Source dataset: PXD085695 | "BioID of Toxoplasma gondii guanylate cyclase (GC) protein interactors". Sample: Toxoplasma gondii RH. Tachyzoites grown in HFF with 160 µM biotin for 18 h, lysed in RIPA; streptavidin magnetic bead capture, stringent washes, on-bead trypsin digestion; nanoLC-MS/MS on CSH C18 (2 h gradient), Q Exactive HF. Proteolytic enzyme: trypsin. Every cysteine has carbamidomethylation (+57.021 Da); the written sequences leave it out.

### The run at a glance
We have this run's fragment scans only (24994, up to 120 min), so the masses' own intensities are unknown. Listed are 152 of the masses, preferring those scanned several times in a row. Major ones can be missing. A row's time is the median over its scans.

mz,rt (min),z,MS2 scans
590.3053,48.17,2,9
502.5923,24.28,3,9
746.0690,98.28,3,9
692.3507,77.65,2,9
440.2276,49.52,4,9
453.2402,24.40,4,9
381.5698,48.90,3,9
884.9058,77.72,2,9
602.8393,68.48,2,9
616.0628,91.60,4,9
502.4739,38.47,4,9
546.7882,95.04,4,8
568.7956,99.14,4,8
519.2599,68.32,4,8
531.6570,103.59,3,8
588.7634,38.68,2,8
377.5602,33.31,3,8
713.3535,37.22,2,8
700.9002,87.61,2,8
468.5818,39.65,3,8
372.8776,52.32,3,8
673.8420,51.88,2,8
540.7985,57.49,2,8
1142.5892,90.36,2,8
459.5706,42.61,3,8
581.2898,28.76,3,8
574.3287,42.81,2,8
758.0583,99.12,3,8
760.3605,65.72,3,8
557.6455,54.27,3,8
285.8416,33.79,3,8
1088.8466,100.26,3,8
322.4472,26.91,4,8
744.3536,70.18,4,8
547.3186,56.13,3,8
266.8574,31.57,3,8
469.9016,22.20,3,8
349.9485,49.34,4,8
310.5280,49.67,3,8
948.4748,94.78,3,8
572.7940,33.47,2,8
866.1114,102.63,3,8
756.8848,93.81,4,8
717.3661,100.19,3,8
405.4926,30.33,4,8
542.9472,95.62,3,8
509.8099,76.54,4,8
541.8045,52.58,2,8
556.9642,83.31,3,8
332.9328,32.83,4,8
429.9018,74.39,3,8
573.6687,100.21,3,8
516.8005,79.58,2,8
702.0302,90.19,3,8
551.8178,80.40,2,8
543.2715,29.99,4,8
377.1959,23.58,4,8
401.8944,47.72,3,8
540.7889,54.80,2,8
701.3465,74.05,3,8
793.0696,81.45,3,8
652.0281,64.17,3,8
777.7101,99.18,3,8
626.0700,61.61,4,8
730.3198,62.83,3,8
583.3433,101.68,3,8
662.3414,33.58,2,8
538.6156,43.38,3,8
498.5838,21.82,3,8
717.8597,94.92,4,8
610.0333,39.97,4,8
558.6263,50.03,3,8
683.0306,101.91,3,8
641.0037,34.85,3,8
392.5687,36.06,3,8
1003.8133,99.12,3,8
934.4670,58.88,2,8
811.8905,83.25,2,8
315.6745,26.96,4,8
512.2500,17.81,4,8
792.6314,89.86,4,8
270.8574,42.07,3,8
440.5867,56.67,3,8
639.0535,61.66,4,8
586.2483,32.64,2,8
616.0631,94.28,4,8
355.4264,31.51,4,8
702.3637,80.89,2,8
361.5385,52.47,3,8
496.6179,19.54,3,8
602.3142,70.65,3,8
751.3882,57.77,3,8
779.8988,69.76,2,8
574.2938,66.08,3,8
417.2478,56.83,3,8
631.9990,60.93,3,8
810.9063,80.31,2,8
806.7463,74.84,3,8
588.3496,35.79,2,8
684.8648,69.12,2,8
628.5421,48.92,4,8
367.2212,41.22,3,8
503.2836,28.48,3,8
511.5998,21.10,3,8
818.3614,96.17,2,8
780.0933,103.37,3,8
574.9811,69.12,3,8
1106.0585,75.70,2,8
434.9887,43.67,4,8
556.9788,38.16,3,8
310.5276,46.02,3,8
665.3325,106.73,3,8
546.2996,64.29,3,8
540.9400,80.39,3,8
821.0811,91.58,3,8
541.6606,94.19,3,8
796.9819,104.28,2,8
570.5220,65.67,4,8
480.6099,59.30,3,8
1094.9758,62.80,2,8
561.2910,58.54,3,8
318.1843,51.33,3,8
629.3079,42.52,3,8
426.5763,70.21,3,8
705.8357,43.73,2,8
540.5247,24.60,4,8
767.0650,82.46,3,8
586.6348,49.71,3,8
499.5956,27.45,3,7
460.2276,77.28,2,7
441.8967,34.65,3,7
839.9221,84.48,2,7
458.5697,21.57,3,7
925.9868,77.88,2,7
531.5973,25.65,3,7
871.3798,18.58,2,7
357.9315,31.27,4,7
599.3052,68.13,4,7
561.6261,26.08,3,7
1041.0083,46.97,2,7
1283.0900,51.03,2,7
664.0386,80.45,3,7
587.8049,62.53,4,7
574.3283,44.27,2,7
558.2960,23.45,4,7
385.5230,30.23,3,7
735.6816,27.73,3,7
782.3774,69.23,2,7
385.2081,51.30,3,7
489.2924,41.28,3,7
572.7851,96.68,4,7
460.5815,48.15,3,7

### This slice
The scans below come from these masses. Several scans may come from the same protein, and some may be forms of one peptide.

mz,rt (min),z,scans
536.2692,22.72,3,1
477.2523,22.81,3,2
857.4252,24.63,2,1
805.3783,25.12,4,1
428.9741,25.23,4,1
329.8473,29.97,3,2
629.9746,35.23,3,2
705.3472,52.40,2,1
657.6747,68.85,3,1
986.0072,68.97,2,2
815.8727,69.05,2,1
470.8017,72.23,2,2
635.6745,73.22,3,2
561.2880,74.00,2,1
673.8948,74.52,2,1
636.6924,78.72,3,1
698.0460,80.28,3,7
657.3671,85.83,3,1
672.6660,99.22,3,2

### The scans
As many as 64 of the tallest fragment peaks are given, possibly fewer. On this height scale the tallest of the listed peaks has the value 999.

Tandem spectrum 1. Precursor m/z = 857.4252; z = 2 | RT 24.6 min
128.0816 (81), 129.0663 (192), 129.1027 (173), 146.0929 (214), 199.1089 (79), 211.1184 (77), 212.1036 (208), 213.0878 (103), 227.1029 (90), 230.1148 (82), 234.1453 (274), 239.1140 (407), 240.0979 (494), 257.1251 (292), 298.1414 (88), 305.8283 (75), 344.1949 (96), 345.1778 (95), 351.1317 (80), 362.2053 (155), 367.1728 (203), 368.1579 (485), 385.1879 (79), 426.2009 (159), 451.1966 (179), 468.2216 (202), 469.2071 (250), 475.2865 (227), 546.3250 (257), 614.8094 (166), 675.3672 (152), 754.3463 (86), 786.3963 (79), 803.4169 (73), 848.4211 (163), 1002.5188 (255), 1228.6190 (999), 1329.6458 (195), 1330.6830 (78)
Explained peaks: 129.1027 (y1-H2O); 199.1089 (TP internal); 212.1036 (QT-H2O internal); 227.1029 (PE internal); 230.1148 (QT internal); 234.1453 (y2); 239.1140 (b2-H2O); 240.0979 (b2-NH3); 257.1251 (b2); 298.1414 (PEA internal); 344.1949 (y3-H2O); 345.1778 (y3-NH3); 362.2053 (y3); 367.1728 (b3-H2O); 368.1579 (b3-NH3); 385.1879 (b3); 426.2009 (PEAQ internal); 468.2216 (b4-H2O); 469.2071 (b4-NH3); 475.2865 (y4); 546.3250 (y5); 614.8094 (y11^2+); 675.3672 (y6); 786.3963 (y7-NH3); 803.4169 (y7); 848.4211 (parent-H2O^2+); 1002.5188 (y9); 1228.6190 (y11); 1329.6458 (y12)
ID: QQQTPEAQQEALQSK
Certainty: near certain
Also possible: n/a
From: RNA binding protein, putative (BN1205_013140, B9PYD2)

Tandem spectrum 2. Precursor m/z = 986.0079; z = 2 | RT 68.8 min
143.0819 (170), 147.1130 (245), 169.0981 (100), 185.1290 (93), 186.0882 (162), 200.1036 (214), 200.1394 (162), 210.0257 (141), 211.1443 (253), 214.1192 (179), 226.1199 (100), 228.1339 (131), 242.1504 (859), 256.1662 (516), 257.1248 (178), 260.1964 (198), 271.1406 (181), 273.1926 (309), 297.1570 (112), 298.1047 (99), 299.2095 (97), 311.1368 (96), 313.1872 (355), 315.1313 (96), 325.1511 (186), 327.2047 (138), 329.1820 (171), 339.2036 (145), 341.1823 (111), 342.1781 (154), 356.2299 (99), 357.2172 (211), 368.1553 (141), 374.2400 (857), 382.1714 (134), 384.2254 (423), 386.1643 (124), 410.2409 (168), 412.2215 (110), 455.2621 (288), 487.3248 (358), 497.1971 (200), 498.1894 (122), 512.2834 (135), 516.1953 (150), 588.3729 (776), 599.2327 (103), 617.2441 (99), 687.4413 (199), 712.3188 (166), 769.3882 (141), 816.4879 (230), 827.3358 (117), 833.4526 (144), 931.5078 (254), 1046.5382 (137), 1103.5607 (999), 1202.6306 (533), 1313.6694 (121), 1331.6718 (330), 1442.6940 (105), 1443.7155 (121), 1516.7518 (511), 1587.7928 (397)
Explained peaks: 143.0819 (b2); 147.1130 (y1); 185.1290 (AL internal); 186.0882 (GQ internal); 200.1036 (QA internal); 200.1394 (IN-CO internal); 228.1339 (IN internal); 242.1504 (LQ internal); 256.1662 (b3); 257.1248 (QAG internal); 260.1964 (y2); 313.1872 (ALQ internal); 315.1313 (GQE internal); 329.1820 (TIN internal); 356.2299 (y3-H2O); 357.2172 (y3-NH3); 374.2400 (y3); 384.2254 (b4); 455.2621 (b5); 487.3248 (y4); 512.2834 (b6); 588.3729 (y5); 687.4413 (y6); 769.3882 (b8); 816.4879 (y7); 931.5078 (y8); 1046.5382 (y9); 1103.5607 (y10); 1202.6306 (y11); 1313.6694 (y12-H2O); 1331.6718 (y12); 1442.6940 (y13-NH3); 1516.7518 (y14); 1587.7928 (y15)
ID: AALQAGQEVGDDEVTINIK
Certainty: near certain
Also possible: n/a
From: Eukaryotic translation initiation factor 2 subunit 1 (BN1205_097260, B9PII8)

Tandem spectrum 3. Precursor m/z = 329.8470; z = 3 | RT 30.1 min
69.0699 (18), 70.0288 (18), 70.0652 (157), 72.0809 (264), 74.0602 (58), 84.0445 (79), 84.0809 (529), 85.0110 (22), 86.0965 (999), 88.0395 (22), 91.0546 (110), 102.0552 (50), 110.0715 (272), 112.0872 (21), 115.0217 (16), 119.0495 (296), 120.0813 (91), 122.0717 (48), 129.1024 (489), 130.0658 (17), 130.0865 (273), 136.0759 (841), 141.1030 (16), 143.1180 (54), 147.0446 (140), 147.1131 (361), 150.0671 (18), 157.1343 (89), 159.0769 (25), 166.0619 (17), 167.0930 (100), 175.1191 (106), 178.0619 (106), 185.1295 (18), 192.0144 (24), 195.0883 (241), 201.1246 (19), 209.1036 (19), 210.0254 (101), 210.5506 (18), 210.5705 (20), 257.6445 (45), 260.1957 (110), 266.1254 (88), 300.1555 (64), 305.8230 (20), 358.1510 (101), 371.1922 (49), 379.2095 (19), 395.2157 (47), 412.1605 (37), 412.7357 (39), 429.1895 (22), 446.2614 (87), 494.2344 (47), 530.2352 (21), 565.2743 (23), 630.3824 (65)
Explained peaks: 74.0602 (y1^2+); 84.0809 (imm K-NH3); 86.0965 (imm L/I); 88.0395 (imm D); 110.0715 (imm H); 129.1024 (y1-H2O); 130.0865 (y1-NH3); 136.0759 (imm Y); 147.1131 (y1); 157.1343 (AL-CO internal); 167.0930 (GH-CO internal); 185.1295 (AL internal); 195.0883 (GH internal); 209.1036 (HA internal); 260.1957 (y2); 266.1254 (GHA internal); 300.1555 (ALD internal); 358.1510 (b3); 371.1922 (ALDA internal); 379.2095 (GHAL internal); 412.7357 (y8^2+); 429.1895 (b4); 446.2614 (y4); 630.3824 (y6)
ID: YGHALDALK
Certainty: near certain
Also possible: n/a
From: Eukaryotic translation initiation factor 2 subunit 1 (BN1205_097260, B9PII8)

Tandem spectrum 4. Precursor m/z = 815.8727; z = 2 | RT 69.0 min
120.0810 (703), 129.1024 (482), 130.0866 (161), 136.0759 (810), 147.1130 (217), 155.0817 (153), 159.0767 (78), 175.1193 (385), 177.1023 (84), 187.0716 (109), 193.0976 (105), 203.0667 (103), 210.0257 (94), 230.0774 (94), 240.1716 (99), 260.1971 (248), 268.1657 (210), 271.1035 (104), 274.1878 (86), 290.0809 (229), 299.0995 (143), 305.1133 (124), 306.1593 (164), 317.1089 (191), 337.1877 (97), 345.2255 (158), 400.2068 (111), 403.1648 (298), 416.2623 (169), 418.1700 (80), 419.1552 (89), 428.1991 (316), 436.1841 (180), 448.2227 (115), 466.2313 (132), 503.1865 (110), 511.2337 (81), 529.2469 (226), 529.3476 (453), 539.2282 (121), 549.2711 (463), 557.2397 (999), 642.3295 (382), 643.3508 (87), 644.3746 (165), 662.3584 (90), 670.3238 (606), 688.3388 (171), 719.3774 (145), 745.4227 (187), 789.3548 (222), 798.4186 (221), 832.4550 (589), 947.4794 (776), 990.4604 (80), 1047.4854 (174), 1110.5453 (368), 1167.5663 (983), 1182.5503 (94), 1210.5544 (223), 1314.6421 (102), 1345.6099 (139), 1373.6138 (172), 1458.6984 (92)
Explained peaks: 120.0810 (imm F); 136.0759 (imm Y); 175.1193 (y1); 203.0667 (b2); 230.0774 (DGG internal); 274.1878 (y2); 299.0995 (b4-H2O); 317.1089 (b4); 345.2255 (y3); 416.2623 (y4); 503.1865 (b6-H2O); 529.3476 (y5); 644.3746 (y6); 745.4227 (y7); 832.4550 (y8); 947.4794 (y9); 1110.5453 (y10); 1167.5663 (y11); 1314.6421 (y12)
ID: SDGGFGYDSTDLAAVR
Certainty: near certain
Also possible: n/a
From: arginine--tRNA ligase (BN1205_008800, A0A0F7UU48)

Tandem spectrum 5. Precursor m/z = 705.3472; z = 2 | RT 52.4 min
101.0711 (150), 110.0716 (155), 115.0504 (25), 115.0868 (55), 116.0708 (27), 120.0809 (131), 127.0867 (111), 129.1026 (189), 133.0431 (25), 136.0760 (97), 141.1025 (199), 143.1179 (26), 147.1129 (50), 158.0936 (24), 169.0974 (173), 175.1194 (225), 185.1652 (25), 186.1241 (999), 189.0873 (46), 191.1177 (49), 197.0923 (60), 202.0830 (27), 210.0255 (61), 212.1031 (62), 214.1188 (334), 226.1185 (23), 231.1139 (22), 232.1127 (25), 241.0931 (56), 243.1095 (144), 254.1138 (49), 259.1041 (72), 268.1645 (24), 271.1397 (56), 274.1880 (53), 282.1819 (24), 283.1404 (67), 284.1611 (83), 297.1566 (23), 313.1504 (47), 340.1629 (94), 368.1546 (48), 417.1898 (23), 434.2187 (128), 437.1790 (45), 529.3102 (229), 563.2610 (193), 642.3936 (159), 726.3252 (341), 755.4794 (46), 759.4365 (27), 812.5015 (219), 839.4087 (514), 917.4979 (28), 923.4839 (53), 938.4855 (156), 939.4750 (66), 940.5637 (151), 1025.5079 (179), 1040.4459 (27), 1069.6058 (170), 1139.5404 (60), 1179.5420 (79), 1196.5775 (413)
Explained peaks: 133.0431 (imm C(cam)); 136.0760 (imm Y); 158.0936 (y1-NH3); 175.1194 (y1); 186.1241 (a2); 197.0923 (b2-NH3); 202.0830 (NS internal); 214.1188 (b2); 241.0931 (GNS-H2O internal); 254.1138 (b3-NH3); 259.1041 (GNS internal); 271.1397 (b3); 274.1880 (y2); 368.1546 (b4-NH3); 417.1898 (y3-NH3); 434.2187 (y3); 563.2610 (y4); 726.3252 (y5); 839.4087 (y6); 938.4855 (y7); 1025.5079 (y8); 1179.5420 (y10-NH3); 1196.5775 (y10)
ID: NVGNSVLYECVR
Certainty: near certain
Also possible: n/a
From: AP-1 complex subunit gamma (BN1205_098730, B6K954)

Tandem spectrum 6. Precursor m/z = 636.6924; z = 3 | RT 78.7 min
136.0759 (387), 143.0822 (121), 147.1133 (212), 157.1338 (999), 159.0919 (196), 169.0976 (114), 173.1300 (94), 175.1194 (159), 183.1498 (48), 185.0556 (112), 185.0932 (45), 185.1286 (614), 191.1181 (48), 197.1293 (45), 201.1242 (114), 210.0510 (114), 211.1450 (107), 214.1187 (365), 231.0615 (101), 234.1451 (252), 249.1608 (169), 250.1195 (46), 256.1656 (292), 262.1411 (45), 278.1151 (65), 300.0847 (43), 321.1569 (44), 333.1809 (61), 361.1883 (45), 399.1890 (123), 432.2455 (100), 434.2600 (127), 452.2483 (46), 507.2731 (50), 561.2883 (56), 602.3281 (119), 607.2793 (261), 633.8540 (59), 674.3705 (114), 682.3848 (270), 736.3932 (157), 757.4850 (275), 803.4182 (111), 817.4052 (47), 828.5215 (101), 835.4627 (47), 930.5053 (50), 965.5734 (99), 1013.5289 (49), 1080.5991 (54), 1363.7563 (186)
Explained peaks: 143.0822 (AA internal); 147.1133 (y1); 157.1338 (a2); 169.0976 (AP internal); 173.1300 (TV-CO internal); 183.1498 (PI-CO internal); 185.0932 (PS internal); 185.1286 (b2); 201.1242 (TV internal); 211.1450 (PI internal); 214.1187 (AAA internal); 234.1451 (y2); 256.1656 (b3); 361.1883 (AAAF internal); 399.1890 (PSVD internal); 434.2600 (y4); 607.2793 (PSVDHA internal); 633.8540 (y12^2+); 682.3848 (y13^2+); 757.4850 (y7); 828.5215 (y8); 965.5734 (y9); 1080.5991 (y10); 1363.7563 (y13)
ID: ALAAAFPSVDHAPIITVSK
Certainty: near certain
Also possible: n/a
From: arginine--tRNA ligase (BN1205_008800, A0A0F7UU48)

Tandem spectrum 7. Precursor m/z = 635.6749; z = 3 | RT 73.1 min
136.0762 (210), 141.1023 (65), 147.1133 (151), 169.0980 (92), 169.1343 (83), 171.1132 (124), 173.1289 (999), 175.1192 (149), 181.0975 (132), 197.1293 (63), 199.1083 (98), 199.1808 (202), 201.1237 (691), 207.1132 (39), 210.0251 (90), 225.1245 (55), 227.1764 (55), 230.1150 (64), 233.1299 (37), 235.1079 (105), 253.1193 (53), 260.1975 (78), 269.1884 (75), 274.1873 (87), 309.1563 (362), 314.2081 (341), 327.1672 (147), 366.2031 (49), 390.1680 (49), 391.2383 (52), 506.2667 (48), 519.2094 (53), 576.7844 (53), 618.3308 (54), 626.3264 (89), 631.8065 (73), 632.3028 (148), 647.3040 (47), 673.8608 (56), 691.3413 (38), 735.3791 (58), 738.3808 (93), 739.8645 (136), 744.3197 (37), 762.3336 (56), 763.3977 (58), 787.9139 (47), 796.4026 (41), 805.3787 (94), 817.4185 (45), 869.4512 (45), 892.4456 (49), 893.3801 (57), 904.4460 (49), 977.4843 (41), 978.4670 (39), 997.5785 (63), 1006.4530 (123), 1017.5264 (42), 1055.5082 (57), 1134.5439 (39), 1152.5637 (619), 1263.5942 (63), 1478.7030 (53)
Explained peaks: 136.0762 (imm Y); 147.1133 (y1); 171.1132 (PT-CO internal); 173.1289 (a2); 181.0975 (PT-H2O internal); 199.1083 (PT internal); 199.1808 (LI-CO internal); 201.1237 (b2); 227.1764 (LI internal); 230.1150 (TQ internal); 260.1975 (y2); 309.1563 (PTQ-H2O internal); 314.2081 (b3); 327.1672 (PTQ internal); 390.1680 (PYE internal); 391.2383 (y3); 506.2667 (y4); 519.2094 (PYEE internal); 576.7844 (y9^2+); 631.8065 (y10-H2O^2+); 632.3028 (y10-NH3^2+); 647.3040 (PYEEK internal); 691.3413 (y11^2+); 739.8645 (y12^2+); 762.3336 (PYEEKD internal); 763.3977 (y6); 796.4026 (y13^2+); 892.4456 (y7); 1055.5082 (y8); 1134.5439 (y9-H2O); 1152.5637 (y9); 1263.5942 (y10-NH3)
ID: SLIIPTQPYEEKDMLK
Certainty: near certain
Also possible: n/a
From: RuvB-like helicase (BN1205_082720, B9PTV9)

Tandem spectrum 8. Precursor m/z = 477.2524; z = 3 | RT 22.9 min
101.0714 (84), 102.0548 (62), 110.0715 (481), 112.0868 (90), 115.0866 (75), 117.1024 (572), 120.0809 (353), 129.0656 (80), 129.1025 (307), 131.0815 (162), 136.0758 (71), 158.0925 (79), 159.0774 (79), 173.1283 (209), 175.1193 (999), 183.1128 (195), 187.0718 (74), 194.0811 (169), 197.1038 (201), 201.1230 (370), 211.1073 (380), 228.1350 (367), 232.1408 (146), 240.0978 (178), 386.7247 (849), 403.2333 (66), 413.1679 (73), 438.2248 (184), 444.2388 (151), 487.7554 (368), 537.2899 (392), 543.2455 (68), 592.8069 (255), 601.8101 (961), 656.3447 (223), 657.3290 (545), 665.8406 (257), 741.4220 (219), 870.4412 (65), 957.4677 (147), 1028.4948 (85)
Explained peaks: 101.0714 (imm Q); 102.0548 (imm E); 112.0868 (imm R-NH3); 158.0925 (y1-NH3); 175.1193 (y1); 211.1073 (b2-NH3); 228.1350 (b2); 386.7247 (y6^2+); 403.2333 (y3); 444.2388 (y7^2+); 487.7554 (y8^2+); 537.2899 (y9^2+); 592.8069 (y10-H2O^2+); 601.8101 (y10^2+); 656.3447 (y5-NH3); 657.3290 (y11-NH3^2+); 665.8406 (y11^2+); 870.4412 (y7-NH3)
ID: VQEVSDVNRVER
Certainty: near certain
Also possible: n/a
From: RuvB-like helicase (BN1205_082720, B9PTV9)

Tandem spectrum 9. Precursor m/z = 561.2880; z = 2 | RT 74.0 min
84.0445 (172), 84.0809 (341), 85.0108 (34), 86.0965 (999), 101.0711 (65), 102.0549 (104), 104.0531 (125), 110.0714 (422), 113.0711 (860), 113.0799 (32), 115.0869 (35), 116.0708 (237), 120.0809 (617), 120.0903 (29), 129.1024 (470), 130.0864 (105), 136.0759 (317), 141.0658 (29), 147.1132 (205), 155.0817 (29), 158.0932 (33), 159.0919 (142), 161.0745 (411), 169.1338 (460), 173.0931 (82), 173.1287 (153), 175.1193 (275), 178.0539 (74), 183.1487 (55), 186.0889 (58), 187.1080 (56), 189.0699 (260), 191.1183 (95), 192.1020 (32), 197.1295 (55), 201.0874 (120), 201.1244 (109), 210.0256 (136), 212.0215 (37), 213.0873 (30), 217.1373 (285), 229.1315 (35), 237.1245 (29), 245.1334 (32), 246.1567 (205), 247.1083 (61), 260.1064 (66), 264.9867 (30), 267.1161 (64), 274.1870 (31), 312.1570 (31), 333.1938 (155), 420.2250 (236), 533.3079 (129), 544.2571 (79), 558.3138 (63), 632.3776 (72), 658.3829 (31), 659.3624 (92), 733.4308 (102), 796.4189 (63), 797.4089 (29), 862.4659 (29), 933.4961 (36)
Explained peaks: 84.0445 (imm E-H2O); 84.0809 (imm K-NH3); 86.0965 (imm L/I); 102.0549 (imm E); 104.0531 (imm M); 129.1024 (y1-H2O); 130.0864 (y1-NH3); 147.1132 (y1); 159.0919 (imm W); 161.0745 (a2); 189.0699 (b2); 260.1064 (b3); 333.1938 (y2); 420.2250 (y3); 533.3079 (y4); 632.3776 (y5); 733.4308 (y6); 862.4659 (y7); 933.4961 (y8)
ID: GMAETVLSWK
Certainty: near certain
Also possible: n/a
From: ATPase, AAA family domain-containing protein (BN1205_062690, B6KM09)

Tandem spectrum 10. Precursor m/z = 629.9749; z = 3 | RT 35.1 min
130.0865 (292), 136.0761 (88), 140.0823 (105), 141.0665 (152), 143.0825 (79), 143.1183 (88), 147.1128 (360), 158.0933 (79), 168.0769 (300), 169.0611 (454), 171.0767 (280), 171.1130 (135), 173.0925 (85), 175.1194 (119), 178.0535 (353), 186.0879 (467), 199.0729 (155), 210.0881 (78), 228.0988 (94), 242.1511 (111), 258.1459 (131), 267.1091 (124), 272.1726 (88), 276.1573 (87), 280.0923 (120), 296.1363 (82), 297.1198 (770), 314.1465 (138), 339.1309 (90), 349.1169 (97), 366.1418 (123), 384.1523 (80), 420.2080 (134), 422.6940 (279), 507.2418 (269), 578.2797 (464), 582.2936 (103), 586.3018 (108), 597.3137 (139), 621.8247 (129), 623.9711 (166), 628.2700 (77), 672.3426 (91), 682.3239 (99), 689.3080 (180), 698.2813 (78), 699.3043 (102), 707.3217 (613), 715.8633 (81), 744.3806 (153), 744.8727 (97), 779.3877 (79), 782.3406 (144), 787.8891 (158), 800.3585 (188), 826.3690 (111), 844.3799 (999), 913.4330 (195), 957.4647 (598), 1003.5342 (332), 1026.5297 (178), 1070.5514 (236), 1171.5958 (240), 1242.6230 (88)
Explained peaks: 130.0865 (y1-NH3); 147.1128 (y1); 158.0933 (a2); 168.0769 (b2-H2O); 169.0611 (b2-NH3); 173.0925 (y3-H2O^2+); 186.0879 (b2); 258.1459 (y2-H2O); 267.1091 (HE internal); 276.1573 (y2); 296.1363 (b3-H2O); 297.1198 (b3-NH3); 314.1465 (b3); 384.1523 (b4-NH3); 420.2080 (y4); 422.6940 (y8^2+); 507.2418 (y5); 578.2797 (y6); 582.2936 (b12-H2O^2+); 586.3018 (y11^2+); 621.8247 (y12^2+); 623.9711 (parent-H2O^3+); 628.2700 (b7-H2O); 672.3426 (y13^2+); 689.3080 (y7-H2O); 699.3043 (b8-H2O); 707.3217 (y7); 715.8633 (y14^2+); 787.8891 (y16^2+); 800.3585 (b9-H2O); 826.3690 (y8-H2O); 844.3799 (y8); 913.4330 (b10-H2O); 957.4647 (y9); 1026.5297 (b11-H2O); 1070.5514 (y10); 1171.5958 (y11); 1242.6230 (y12)
ID: QGQSGSTATLLHEASGSEK
Certainty: near certain
Also possible: n/a
From: AP-1 complex subunit gamma (BN1205_098730, B6K954)

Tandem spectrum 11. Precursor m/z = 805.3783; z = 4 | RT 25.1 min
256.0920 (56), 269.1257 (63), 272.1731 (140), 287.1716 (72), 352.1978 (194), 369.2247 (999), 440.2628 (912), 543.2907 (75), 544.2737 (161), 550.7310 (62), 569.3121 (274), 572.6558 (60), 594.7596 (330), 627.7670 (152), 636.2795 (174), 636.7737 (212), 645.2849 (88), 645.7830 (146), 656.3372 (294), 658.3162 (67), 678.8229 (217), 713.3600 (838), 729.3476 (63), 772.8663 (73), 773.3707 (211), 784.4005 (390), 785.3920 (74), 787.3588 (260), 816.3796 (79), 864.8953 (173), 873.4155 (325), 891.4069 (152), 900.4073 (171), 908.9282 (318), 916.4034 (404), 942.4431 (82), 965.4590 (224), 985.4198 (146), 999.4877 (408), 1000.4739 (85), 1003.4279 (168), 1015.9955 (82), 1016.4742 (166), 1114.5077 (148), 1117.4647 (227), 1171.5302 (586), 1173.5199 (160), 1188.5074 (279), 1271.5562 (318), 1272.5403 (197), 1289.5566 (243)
Explained peaks: 272.1731 (y2); 287.1716 (a3); 352.1978 (y3-NH3); 369.2247 (y3); 440.2628 (y4); 544.2737 (b5); 550.7310 (b10-NH3^2+); 569.3121 (y5); 594.7596 (b11^2+); 636.2795 (b12-H2O^2+); 636.7737 (b12-NH3^2+); 645.2849 (b12^2+); 656.3372 (y6); 658.3162 (b6); 678.8229 (y15^2+); 713.3600 (y7); 729.3476 (y16^2+); 772.8663 (y17^2+); 784.4005 (y8); 787.3588 (b7); 816.3796 (y18^2+); 864.8953 (y19-NH3^2+); 873.4155 (y19^2+); 900.4073 (y20-NH3^2+); 908.9282 (y20^2+); 916.4034 (b8); 965.4590 (y21^2+); 985.4198 (b9-H2O); 999.4877 (y11); 1003.4279 (b9); 1015.9955 (y22^2+); 1114.5077 (y12); 1117.4647 (b10); 1171.5302 (y13); 1188.5074 (b11); 1271.5562 (b12-H2O); 1272.5403 (b12-NH3); 1289.5566 (b12)
ID: KGETQNEESNATLANSSTGKGDGGTAGSEAPPR
Certainty: near certain
Also possible: n/a
From: Transmembrane protein (TGRH88_015150, A0A7J6KDE7)

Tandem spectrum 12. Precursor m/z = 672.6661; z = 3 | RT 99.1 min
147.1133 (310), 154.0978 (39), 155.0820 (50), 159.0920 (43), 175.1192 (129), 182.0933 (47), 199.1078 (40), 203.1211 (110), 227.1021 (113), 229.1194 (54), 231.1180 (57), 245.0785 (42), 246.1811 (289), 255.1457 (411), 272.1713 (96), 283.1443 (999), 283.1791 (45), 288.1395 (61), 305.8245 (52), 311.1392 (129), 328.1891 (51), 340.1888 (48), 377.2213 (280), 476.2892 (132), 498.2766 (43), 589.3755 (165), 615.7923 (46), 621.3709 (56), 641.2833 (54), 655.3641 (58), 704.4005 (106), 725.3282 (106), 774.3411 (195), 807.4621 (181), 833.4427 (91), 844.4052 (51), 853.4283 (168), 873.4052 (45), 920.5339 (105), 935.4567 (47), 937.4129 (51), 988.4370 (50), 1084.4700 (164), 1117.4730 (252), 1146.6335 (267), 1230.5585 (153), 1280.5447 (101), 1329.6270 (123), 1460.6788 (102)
Explained peaks: 147.1133 (y1); 203.1211 (VM-CO internal); 229.1194 (VE internal); 231.1180 (VM internal); 245.0785 (ED internal); 246.1811 (y2); 283.1443 (a2); 311.1392 (b2); 328.1891 (DLV internal); 377.2213 (y3); 476.2892 (y4); 589.3755 (y5); 704.4005 (y6); 725.3282 (b5); 833.4427 (y7); 853.4283 (y14^2+); 1084.4700 (b8)
ID: FYEERFPDVEDLVMVK
Certainty: near certain
Also possible: n/a
From: Eukaryotic translation initiation factor 2 subunit 1 (BN1205_097260, B9PII8)

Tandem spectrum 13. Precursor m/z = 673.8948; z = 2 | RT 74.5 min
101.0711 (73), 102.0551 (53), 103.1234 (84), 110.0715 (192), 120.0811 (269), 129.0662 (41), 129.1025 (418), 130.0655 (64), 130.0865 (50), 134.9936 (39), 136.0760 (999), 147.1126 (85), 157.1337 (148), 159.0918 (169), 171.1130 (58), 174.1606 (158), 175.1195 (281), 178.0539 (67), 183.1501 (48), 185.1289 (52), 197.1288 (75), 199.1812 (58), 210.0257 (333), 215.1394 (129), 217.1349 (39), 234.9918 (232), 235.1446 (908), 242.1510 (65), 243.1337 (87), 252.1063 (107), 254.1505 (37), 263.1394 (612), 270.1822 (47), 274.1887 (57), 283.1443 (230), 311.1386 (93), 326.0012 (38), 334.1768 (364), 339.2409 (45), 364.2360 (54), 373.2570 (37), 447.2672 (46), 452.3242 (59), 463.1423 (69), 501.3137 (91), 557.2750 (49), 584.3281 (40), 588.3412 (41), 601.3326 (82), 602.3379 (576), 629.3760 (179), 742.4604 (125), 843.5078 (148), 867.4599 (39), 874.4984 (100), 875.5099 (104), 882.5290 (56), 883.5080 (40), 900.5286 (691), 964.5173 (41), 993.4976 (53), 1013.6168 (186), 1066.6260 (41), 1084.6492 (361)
Explained peaks: 101.0711 (imm Q); 136.0760 (imm Y); 157.1337 (AL-CO internal); 171.1130 (VA internal); 175.1195 (y1); 185.1289 (AL internal); 197.1288 (TL-H2O internal); 215.1394 (TL internal); 235.1446 (a2); 242.1510 (LQ internal); 263.1394 (b2); 274.1887 (y2); 334.1768 (b3); 373.2570 (y3); 447.2672 (b4); 501.3137 (y4); 629.3760 (y5); 742.4604 (y6); 843.5078 (y7); 883.5080 (y8-NH3); 900.5286 (y8); 1013.6168 (y9); 1084.6492 (y10)
ID: YVALGTLQQVVR
Certainty: near certain
Also possible: n/a
From: AP-1 complex subunit gamma (BN1205_098730, B6K954)

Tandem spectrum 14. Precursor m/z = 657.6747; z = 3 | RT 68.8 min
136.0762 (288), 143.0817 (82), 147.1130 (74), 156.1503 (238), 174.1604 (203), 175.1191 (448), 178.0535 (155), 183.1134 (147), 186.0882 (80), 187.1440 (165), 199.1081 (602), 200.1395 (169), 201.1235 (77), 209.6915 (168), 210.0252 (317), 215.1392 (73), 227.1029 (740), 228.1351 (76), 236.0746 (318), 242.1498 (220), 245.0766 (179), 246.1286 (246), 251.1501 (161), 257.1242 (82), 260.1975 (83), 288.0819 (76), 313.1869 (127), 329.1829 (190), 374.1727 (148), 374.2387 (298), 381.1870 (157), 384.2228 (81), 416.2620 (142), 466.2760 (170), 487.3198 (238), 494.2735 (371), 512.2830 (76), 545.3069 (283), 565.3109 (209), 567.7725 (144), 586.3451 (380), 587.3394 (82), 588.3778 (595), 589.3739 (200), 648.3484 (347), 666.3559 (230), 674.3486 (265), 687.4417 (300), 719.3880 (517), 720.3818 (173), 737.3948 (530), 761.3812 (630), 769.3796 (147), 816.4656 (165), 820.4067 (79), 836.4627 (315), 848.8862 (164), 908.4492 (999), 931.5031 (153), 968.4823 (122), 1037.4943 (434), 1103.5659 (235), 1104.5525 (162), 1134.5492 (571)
Same neutral mass as scan 2, at another charge and at about the same time. The peaks in common include that scan's y1, y2, y3, y4, y5, y6, y8 and y10.
Explained peaks: 143.0817 (b2); 147.1130 (y1); 257.1242 (QAG internal); 260.1975 (y2); 288.0819 (GDD internal); 313.1869 (ALQ internal); 329.1829 (TIN internal); 374.2387 (y3); 384.2228 (b4); 487.3198 (y4); 494.2735 (b6-H2O); 512.2830 (b6); 588.3778 (y5); 687.4417 (y6); 769.3796 (b8); 908.4492 (b10-NH3); 931.5031 (y8); 1103.5659 (y10)
ID: AALQAGQEVGDDEVTINIK
Certainty: near certain
Also possible: n/a
From: Eukaryotic translation initiation factor 2 subunit 1 (BN1205_097260, B9PII8)
Probable second peptide in the scan: AATHLATAVPEFSEELQR, charge 3, m/z 657.34; its peaks: 175.1191 (y1); 381.1870 (b4); 416.2620 (y3); 545.3069 (y4); 565.3109 (b6); 666.3559 (b7); 674.3486 (y5); 737.3948 (b8); 761.3812 (y6); 836.4627 (b9); 1037.4943 (y8); 1134.5492 (y9)

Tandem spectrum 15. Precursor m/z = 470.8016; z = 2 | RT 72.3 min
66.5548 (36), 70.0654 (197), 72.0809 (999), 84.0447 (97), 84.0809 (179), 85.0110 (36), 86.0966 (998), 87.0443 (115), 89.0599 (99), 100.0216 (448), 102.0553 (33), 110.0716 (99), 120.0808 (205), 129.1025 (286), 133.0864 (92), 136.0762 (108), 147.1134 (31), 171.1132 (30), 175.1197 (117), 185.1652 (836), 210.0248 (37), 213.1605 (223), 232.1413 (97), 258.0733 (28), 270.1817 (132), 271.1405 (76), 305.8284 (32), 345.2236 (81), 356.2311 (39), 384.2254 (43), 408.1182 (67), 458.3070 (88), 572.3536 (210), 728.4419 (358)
Explained peaks: 72.0809 (imm V); 86.0966 (imm L/I); 171.1132 (LG internal); 175.1197 (y1); 185.1652 (a2); 213.1605 (b2); 232.1413 (y2); 270.1817 (b3); 271.1405 (GVN internal); 345.2236 (y3); 384.2254 (LGVN internal); 458.3070 (y4); 572.3536 (y5); 728.4419 (y7)
ID: VLGVNILGR
Certainty: near certain
Also possible: n/a
From: AP-1 complex subunit gamma (BN1205_098730, B6K954)

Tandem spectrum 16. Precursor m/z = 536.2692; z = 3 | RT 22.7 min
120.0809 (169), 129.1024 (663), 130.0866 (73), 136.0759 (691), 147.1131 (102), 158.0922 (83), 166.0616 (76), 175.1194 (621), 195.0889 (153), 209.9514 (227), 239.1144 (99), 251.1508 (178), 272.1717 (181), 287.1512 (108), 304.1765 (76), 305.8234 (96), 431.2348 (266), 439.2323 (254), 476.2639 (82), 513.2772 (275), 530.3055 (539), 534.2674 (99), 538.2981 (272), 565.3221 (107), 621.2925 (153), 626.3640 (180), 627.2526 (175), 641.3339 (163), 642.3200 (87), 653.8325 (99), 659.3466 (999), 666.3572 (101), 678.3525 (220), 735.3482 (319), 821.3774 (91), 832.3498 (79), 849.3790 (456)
Explained peaks: 120.0809 (imm F); 158.0922 (y1-NH3); 175.1194 (y1); 287.1512 (b2-NH3); 304.1765 (b2); 431.2348 (y3); 513.2772 (y4-NH3); 530.3055 (y4); 534.2674 (b4); 621.2925 (b5); 641.3339 (y5-H2O); 642.3200 (y5-NH3); 659.3466 (y5); 735.3482 (b6); 832.3498 (b7-NH3); 849.3790 (b7)
ID: RFETSNNVEVQQR
Certainty: near certain
Also possible: n/a
From: AP-1 complex subunit gamma (BN1205_098730, B6K954)

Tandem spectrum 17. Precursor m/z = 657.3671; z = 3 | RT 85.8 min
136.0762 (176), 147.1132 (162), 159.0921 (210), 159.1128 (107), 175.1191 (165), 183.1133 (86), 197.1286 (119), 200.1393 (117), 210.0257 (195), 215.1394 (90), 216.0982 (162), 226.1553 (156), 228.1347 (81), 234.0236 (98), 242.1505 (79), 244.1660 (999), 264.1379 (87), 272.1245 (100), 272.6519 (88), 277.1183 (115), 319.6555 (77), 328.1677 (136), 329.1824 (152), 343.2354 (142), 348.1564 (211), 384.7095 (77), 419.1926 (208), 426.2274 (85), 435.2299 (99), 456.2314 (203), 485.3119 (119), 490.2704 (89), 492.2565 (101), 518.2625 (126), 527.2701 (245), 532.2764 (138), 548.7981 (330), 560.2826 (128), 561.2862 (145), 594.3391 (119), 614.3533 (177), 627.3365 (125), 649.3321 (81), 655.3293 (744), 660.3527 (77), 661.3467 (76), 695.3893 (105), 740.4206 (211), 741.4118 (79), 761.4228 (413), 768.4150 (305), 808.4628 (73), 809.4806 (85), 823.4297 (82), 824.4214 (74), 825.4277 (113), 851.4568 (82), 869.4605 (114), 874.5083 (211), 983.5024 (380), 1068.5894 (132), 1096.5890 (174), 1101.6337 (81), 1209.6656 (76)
Explained peaks: 147.1132 (y1); 197.1286 (VP internal); 200.1393 (NL-CO internal); 215.1394 (IT internal); 216.0982 (TN internal); 226.1553 (y2-H2O); 228.1347 (NL internal); 242.1505 (QI internal); 244.1660 (y2); 264.1379 (b5^2+); 272.1245 (EAA internal); 277.1183 (FE internal); 319.6555 (b6-NH3^2+); 329.1824 (ITN internal); 343.2354 (y3); 348.1564 (FEA internal); 384.7095 (b7^2+); 419.1926 (FEAA internal); 426.2274 (b8-H2O^2+); 435.2299 (b8^2+); 456.2314 (b4); 485.3119 (y5); 492.2565 (b9^2+); 527.2701 (b5); 548.7981 (b10^2+); 614.3533 (y6); 627.3365 (a6); 655.3293 (b6); 740.4206 (a7); 761.4228 (y7); 768.4150 (b7); 851.4568 (b8-H2O); 869.4605 (b8); 874.5083 (y8); 983.5024 (b9); 1068.5894 (a10); 1096.5890 (b10); 1101.6337 (y10); 1209.6656 (b11)
ID: NRGQAQITNLLFEAAVPK
Certainty: near certain
Also possible: n/a
From: AP-1 complex subunit gamma (BN1205_098730, B6K954)

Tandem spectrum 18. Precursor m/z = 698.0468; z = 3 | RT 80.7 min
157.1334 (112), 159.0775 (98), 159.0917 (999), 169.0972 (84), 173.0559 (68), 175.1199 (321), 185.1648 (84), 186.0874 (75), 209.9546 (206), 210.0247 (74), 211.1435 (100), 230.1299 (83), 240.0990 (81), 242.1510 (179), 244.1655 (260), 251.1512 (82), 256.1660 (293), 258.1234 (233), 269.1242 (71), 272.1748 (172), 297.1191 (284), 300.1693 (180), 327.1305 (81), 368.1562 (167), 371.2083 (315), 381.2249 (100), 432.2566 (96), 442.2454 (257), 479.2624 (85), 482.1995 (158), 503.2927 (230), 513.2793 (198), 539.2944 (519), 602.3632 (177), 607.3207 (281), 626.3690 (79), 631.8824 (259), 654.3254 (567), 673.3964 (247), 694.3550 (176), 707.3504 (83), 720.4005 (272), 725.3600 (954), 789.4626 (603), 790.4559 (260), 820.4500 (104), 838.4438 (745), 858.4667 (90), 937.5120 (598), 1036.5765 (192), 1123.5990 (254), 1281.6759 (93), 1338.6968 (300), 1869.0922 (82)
Explained peaks: no ion series assigned
ID: no reliable match
A peptide near this m/z would explain some peaks: HIEVQIVGDEDGQAVALSGR, charge 3, m/z 698.36; its peaks: 175.1199 (y1); 251.1512 (b2); 432.2566 (y4); 479.2624 (b4); 503.2927 (y5); 602.3632 (y6); 607.3207 (b5); 673.3964 (y7); 720.4005 (b6)

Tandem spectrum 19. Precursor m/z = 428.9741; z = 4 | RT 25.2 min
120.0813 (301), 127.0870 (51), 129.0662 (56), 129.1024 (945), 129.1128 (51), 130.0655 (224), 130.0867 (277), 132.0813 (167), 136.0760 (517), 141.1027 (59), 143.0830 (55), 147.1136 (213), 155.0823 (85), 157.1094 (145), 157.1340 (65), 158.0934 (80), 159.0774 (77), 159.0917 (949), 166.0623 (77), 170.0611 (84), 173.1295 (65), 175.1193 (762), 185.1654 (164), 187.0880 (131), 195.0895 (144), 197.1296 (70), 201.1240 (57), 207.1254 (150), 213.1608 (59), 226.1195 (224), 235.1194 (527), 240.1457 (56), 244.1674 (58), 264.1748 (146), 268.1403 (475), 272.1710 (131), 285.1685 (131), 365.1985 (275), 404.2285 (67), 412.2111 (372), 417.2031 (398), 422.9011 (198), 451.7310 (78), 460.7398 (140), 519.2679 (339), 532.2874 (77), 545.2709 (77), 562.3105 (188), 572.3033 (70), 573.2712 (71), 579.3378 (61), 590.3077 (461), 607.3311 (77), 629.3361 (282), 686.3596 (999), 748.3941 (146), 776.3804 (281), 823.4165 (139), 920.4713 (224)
Explained peaks: 127.0870 (PG-CO internal); 129.0662 (GA internal); 129.1128 (imm R); 155.0823 (PG internal); 157.1094 (y1-H2O); 158.0934 (y1-NH3); 159.0917 (imm W); 175.1193 (y1); 195.0895 (HG internal); 207.1254 (PH-CO internal); 226.1195 (PQ internal); 235.1194 (PH internal); 268.1403 (b2-NH3); 285.1685 (b2); 365.1985 (b3-NH3); 404.2285 (y3); 412.2111 (y7^2+); 451.7310 (y8-H2O^2+); 460.7398 (y8^2+); 519.2679 (b5-NH3); 532.2874 (y4); 545.2709 (y9-NH3^2+); 579.3378 (a6); 590.3077 (b6-NH3); 607.3311 (b6); 629.3361 (y5); 686.3596 (y6); 776.3804 (b7-NH3); 823.4165 (y7); 920.4713 (y8)
ID: QRPPGAWPHGPQTQR
Certainty: near certain
Also possible: n/a
From: RNA binding protein, putative (BN1205_013140, B9PYD2)

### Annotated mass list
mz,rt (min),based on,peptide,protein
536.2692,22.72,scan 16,RFETSNNVEVQQR,AP-1 complex subunit gamma (B6K954)
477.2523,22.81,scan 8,VQEVSDVNRVER,RuvB-like helicase (B9PTV9)
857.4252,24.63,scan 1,QQQTPEAQQEALQSK,"RNA binding protein, putative (B9PYD2)"
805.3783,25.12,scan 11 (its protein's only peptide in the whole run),KGETQNEESNATLANSSTGKGDGGTAGSEAPPR,Transmembrane protein (A0A7J6KDE7) (rests on one peptide)
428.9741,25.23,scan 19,QRPPGAWPHGPQTQR,"RNA binding protein, putative (B9PYD2)"
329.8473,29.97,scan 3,YGHALDALK,Eukaryotic translation initiation factor 2 subunit 1 (B9PII8)
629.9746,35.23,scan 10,QGQSGSTATLLHEASGSEK,AP-1 complex subunit gamma (B6K954)
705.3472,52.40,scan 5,NVGNSVLYECVR,AP-1 complex subunit gamma (B6K954)
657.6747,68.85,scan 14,AALQAGQEVGDDEVTINIK,Eukaryotic translation initiation factor 2 subunit 1 (B9PII8)
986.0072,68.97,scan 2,AALQAGQEVGDDEVTINIK,Eukaryotic translation initiation factor 2 subunit 1 (B9PII8)
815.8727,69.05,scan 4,SDGGFGYDSTDLAAVR,arginine--tRNA ligase (A0A0F7UU48)
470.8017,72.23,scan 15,VLGVNILGR,AP-1 complex subunit gamma (B6K954)
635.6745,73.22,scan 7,SLIIPTQPYEEKDMLK,RuvB-like helicase (B9PTV9)
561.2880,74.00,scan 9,GMAETVLSWK,"ATPase, AAA family domain-containing protein (B6KM09)"
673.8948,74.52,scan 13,YVALGTLQQVVR,AP-1 complex subunit gamma (B6K954)
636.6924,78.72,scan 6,ALAAAFPSVDHAPIITVSK,arginine--tRNA ligase (A0A0F7UU48)
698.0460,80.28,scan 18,unknown,-
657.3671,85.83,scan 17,NRGQAQITNLLFEAAVPK,AP-1 complex subunit gamma (B6K954)
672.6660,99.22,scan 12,FYEERFPDVEDLVMVK,Eukaryotic translation initiation factor 2 subunit 1 (B9PII8)

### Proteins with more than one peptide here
- Scans 1 and 19: 2 peptides of RNA binding protein, putative (BN1205_013140, B9PYD2). These scans cover residues 376-390 and 723-737 of its 1151 residues.
- Scans 2, 3, 12 and 14: 3 peptides of Eukaryotic translation initiation factor 2 subunit 1 (BN1205_097260, B9PII8). These scans cover residues 27-42, 157-165 and 222-240 of its 347 residues.
- Scans 4 and 6: 2 peptides of arginine--tRNA ligase (BN1205_008800, A0A0F7UU48). These scans cover residues 15-33 and 317-332 of its 607 residues.
- Scans 5, 10, 13, 15, 16 and 17: 6 peptides of AP-1 complex subunit gamma (BN1205_098730, B6K954). These scans cover residues 283-294, 307-315, 326-337, 568-580, 893-911 and 921-938 of its 1010 residues.
- Scans 7 and 8: 2 peptides of RuvB-like helicase (BN1205_082720, B9PTV9). These scans cover residues 14-25 and 362-377 of its 508 residues.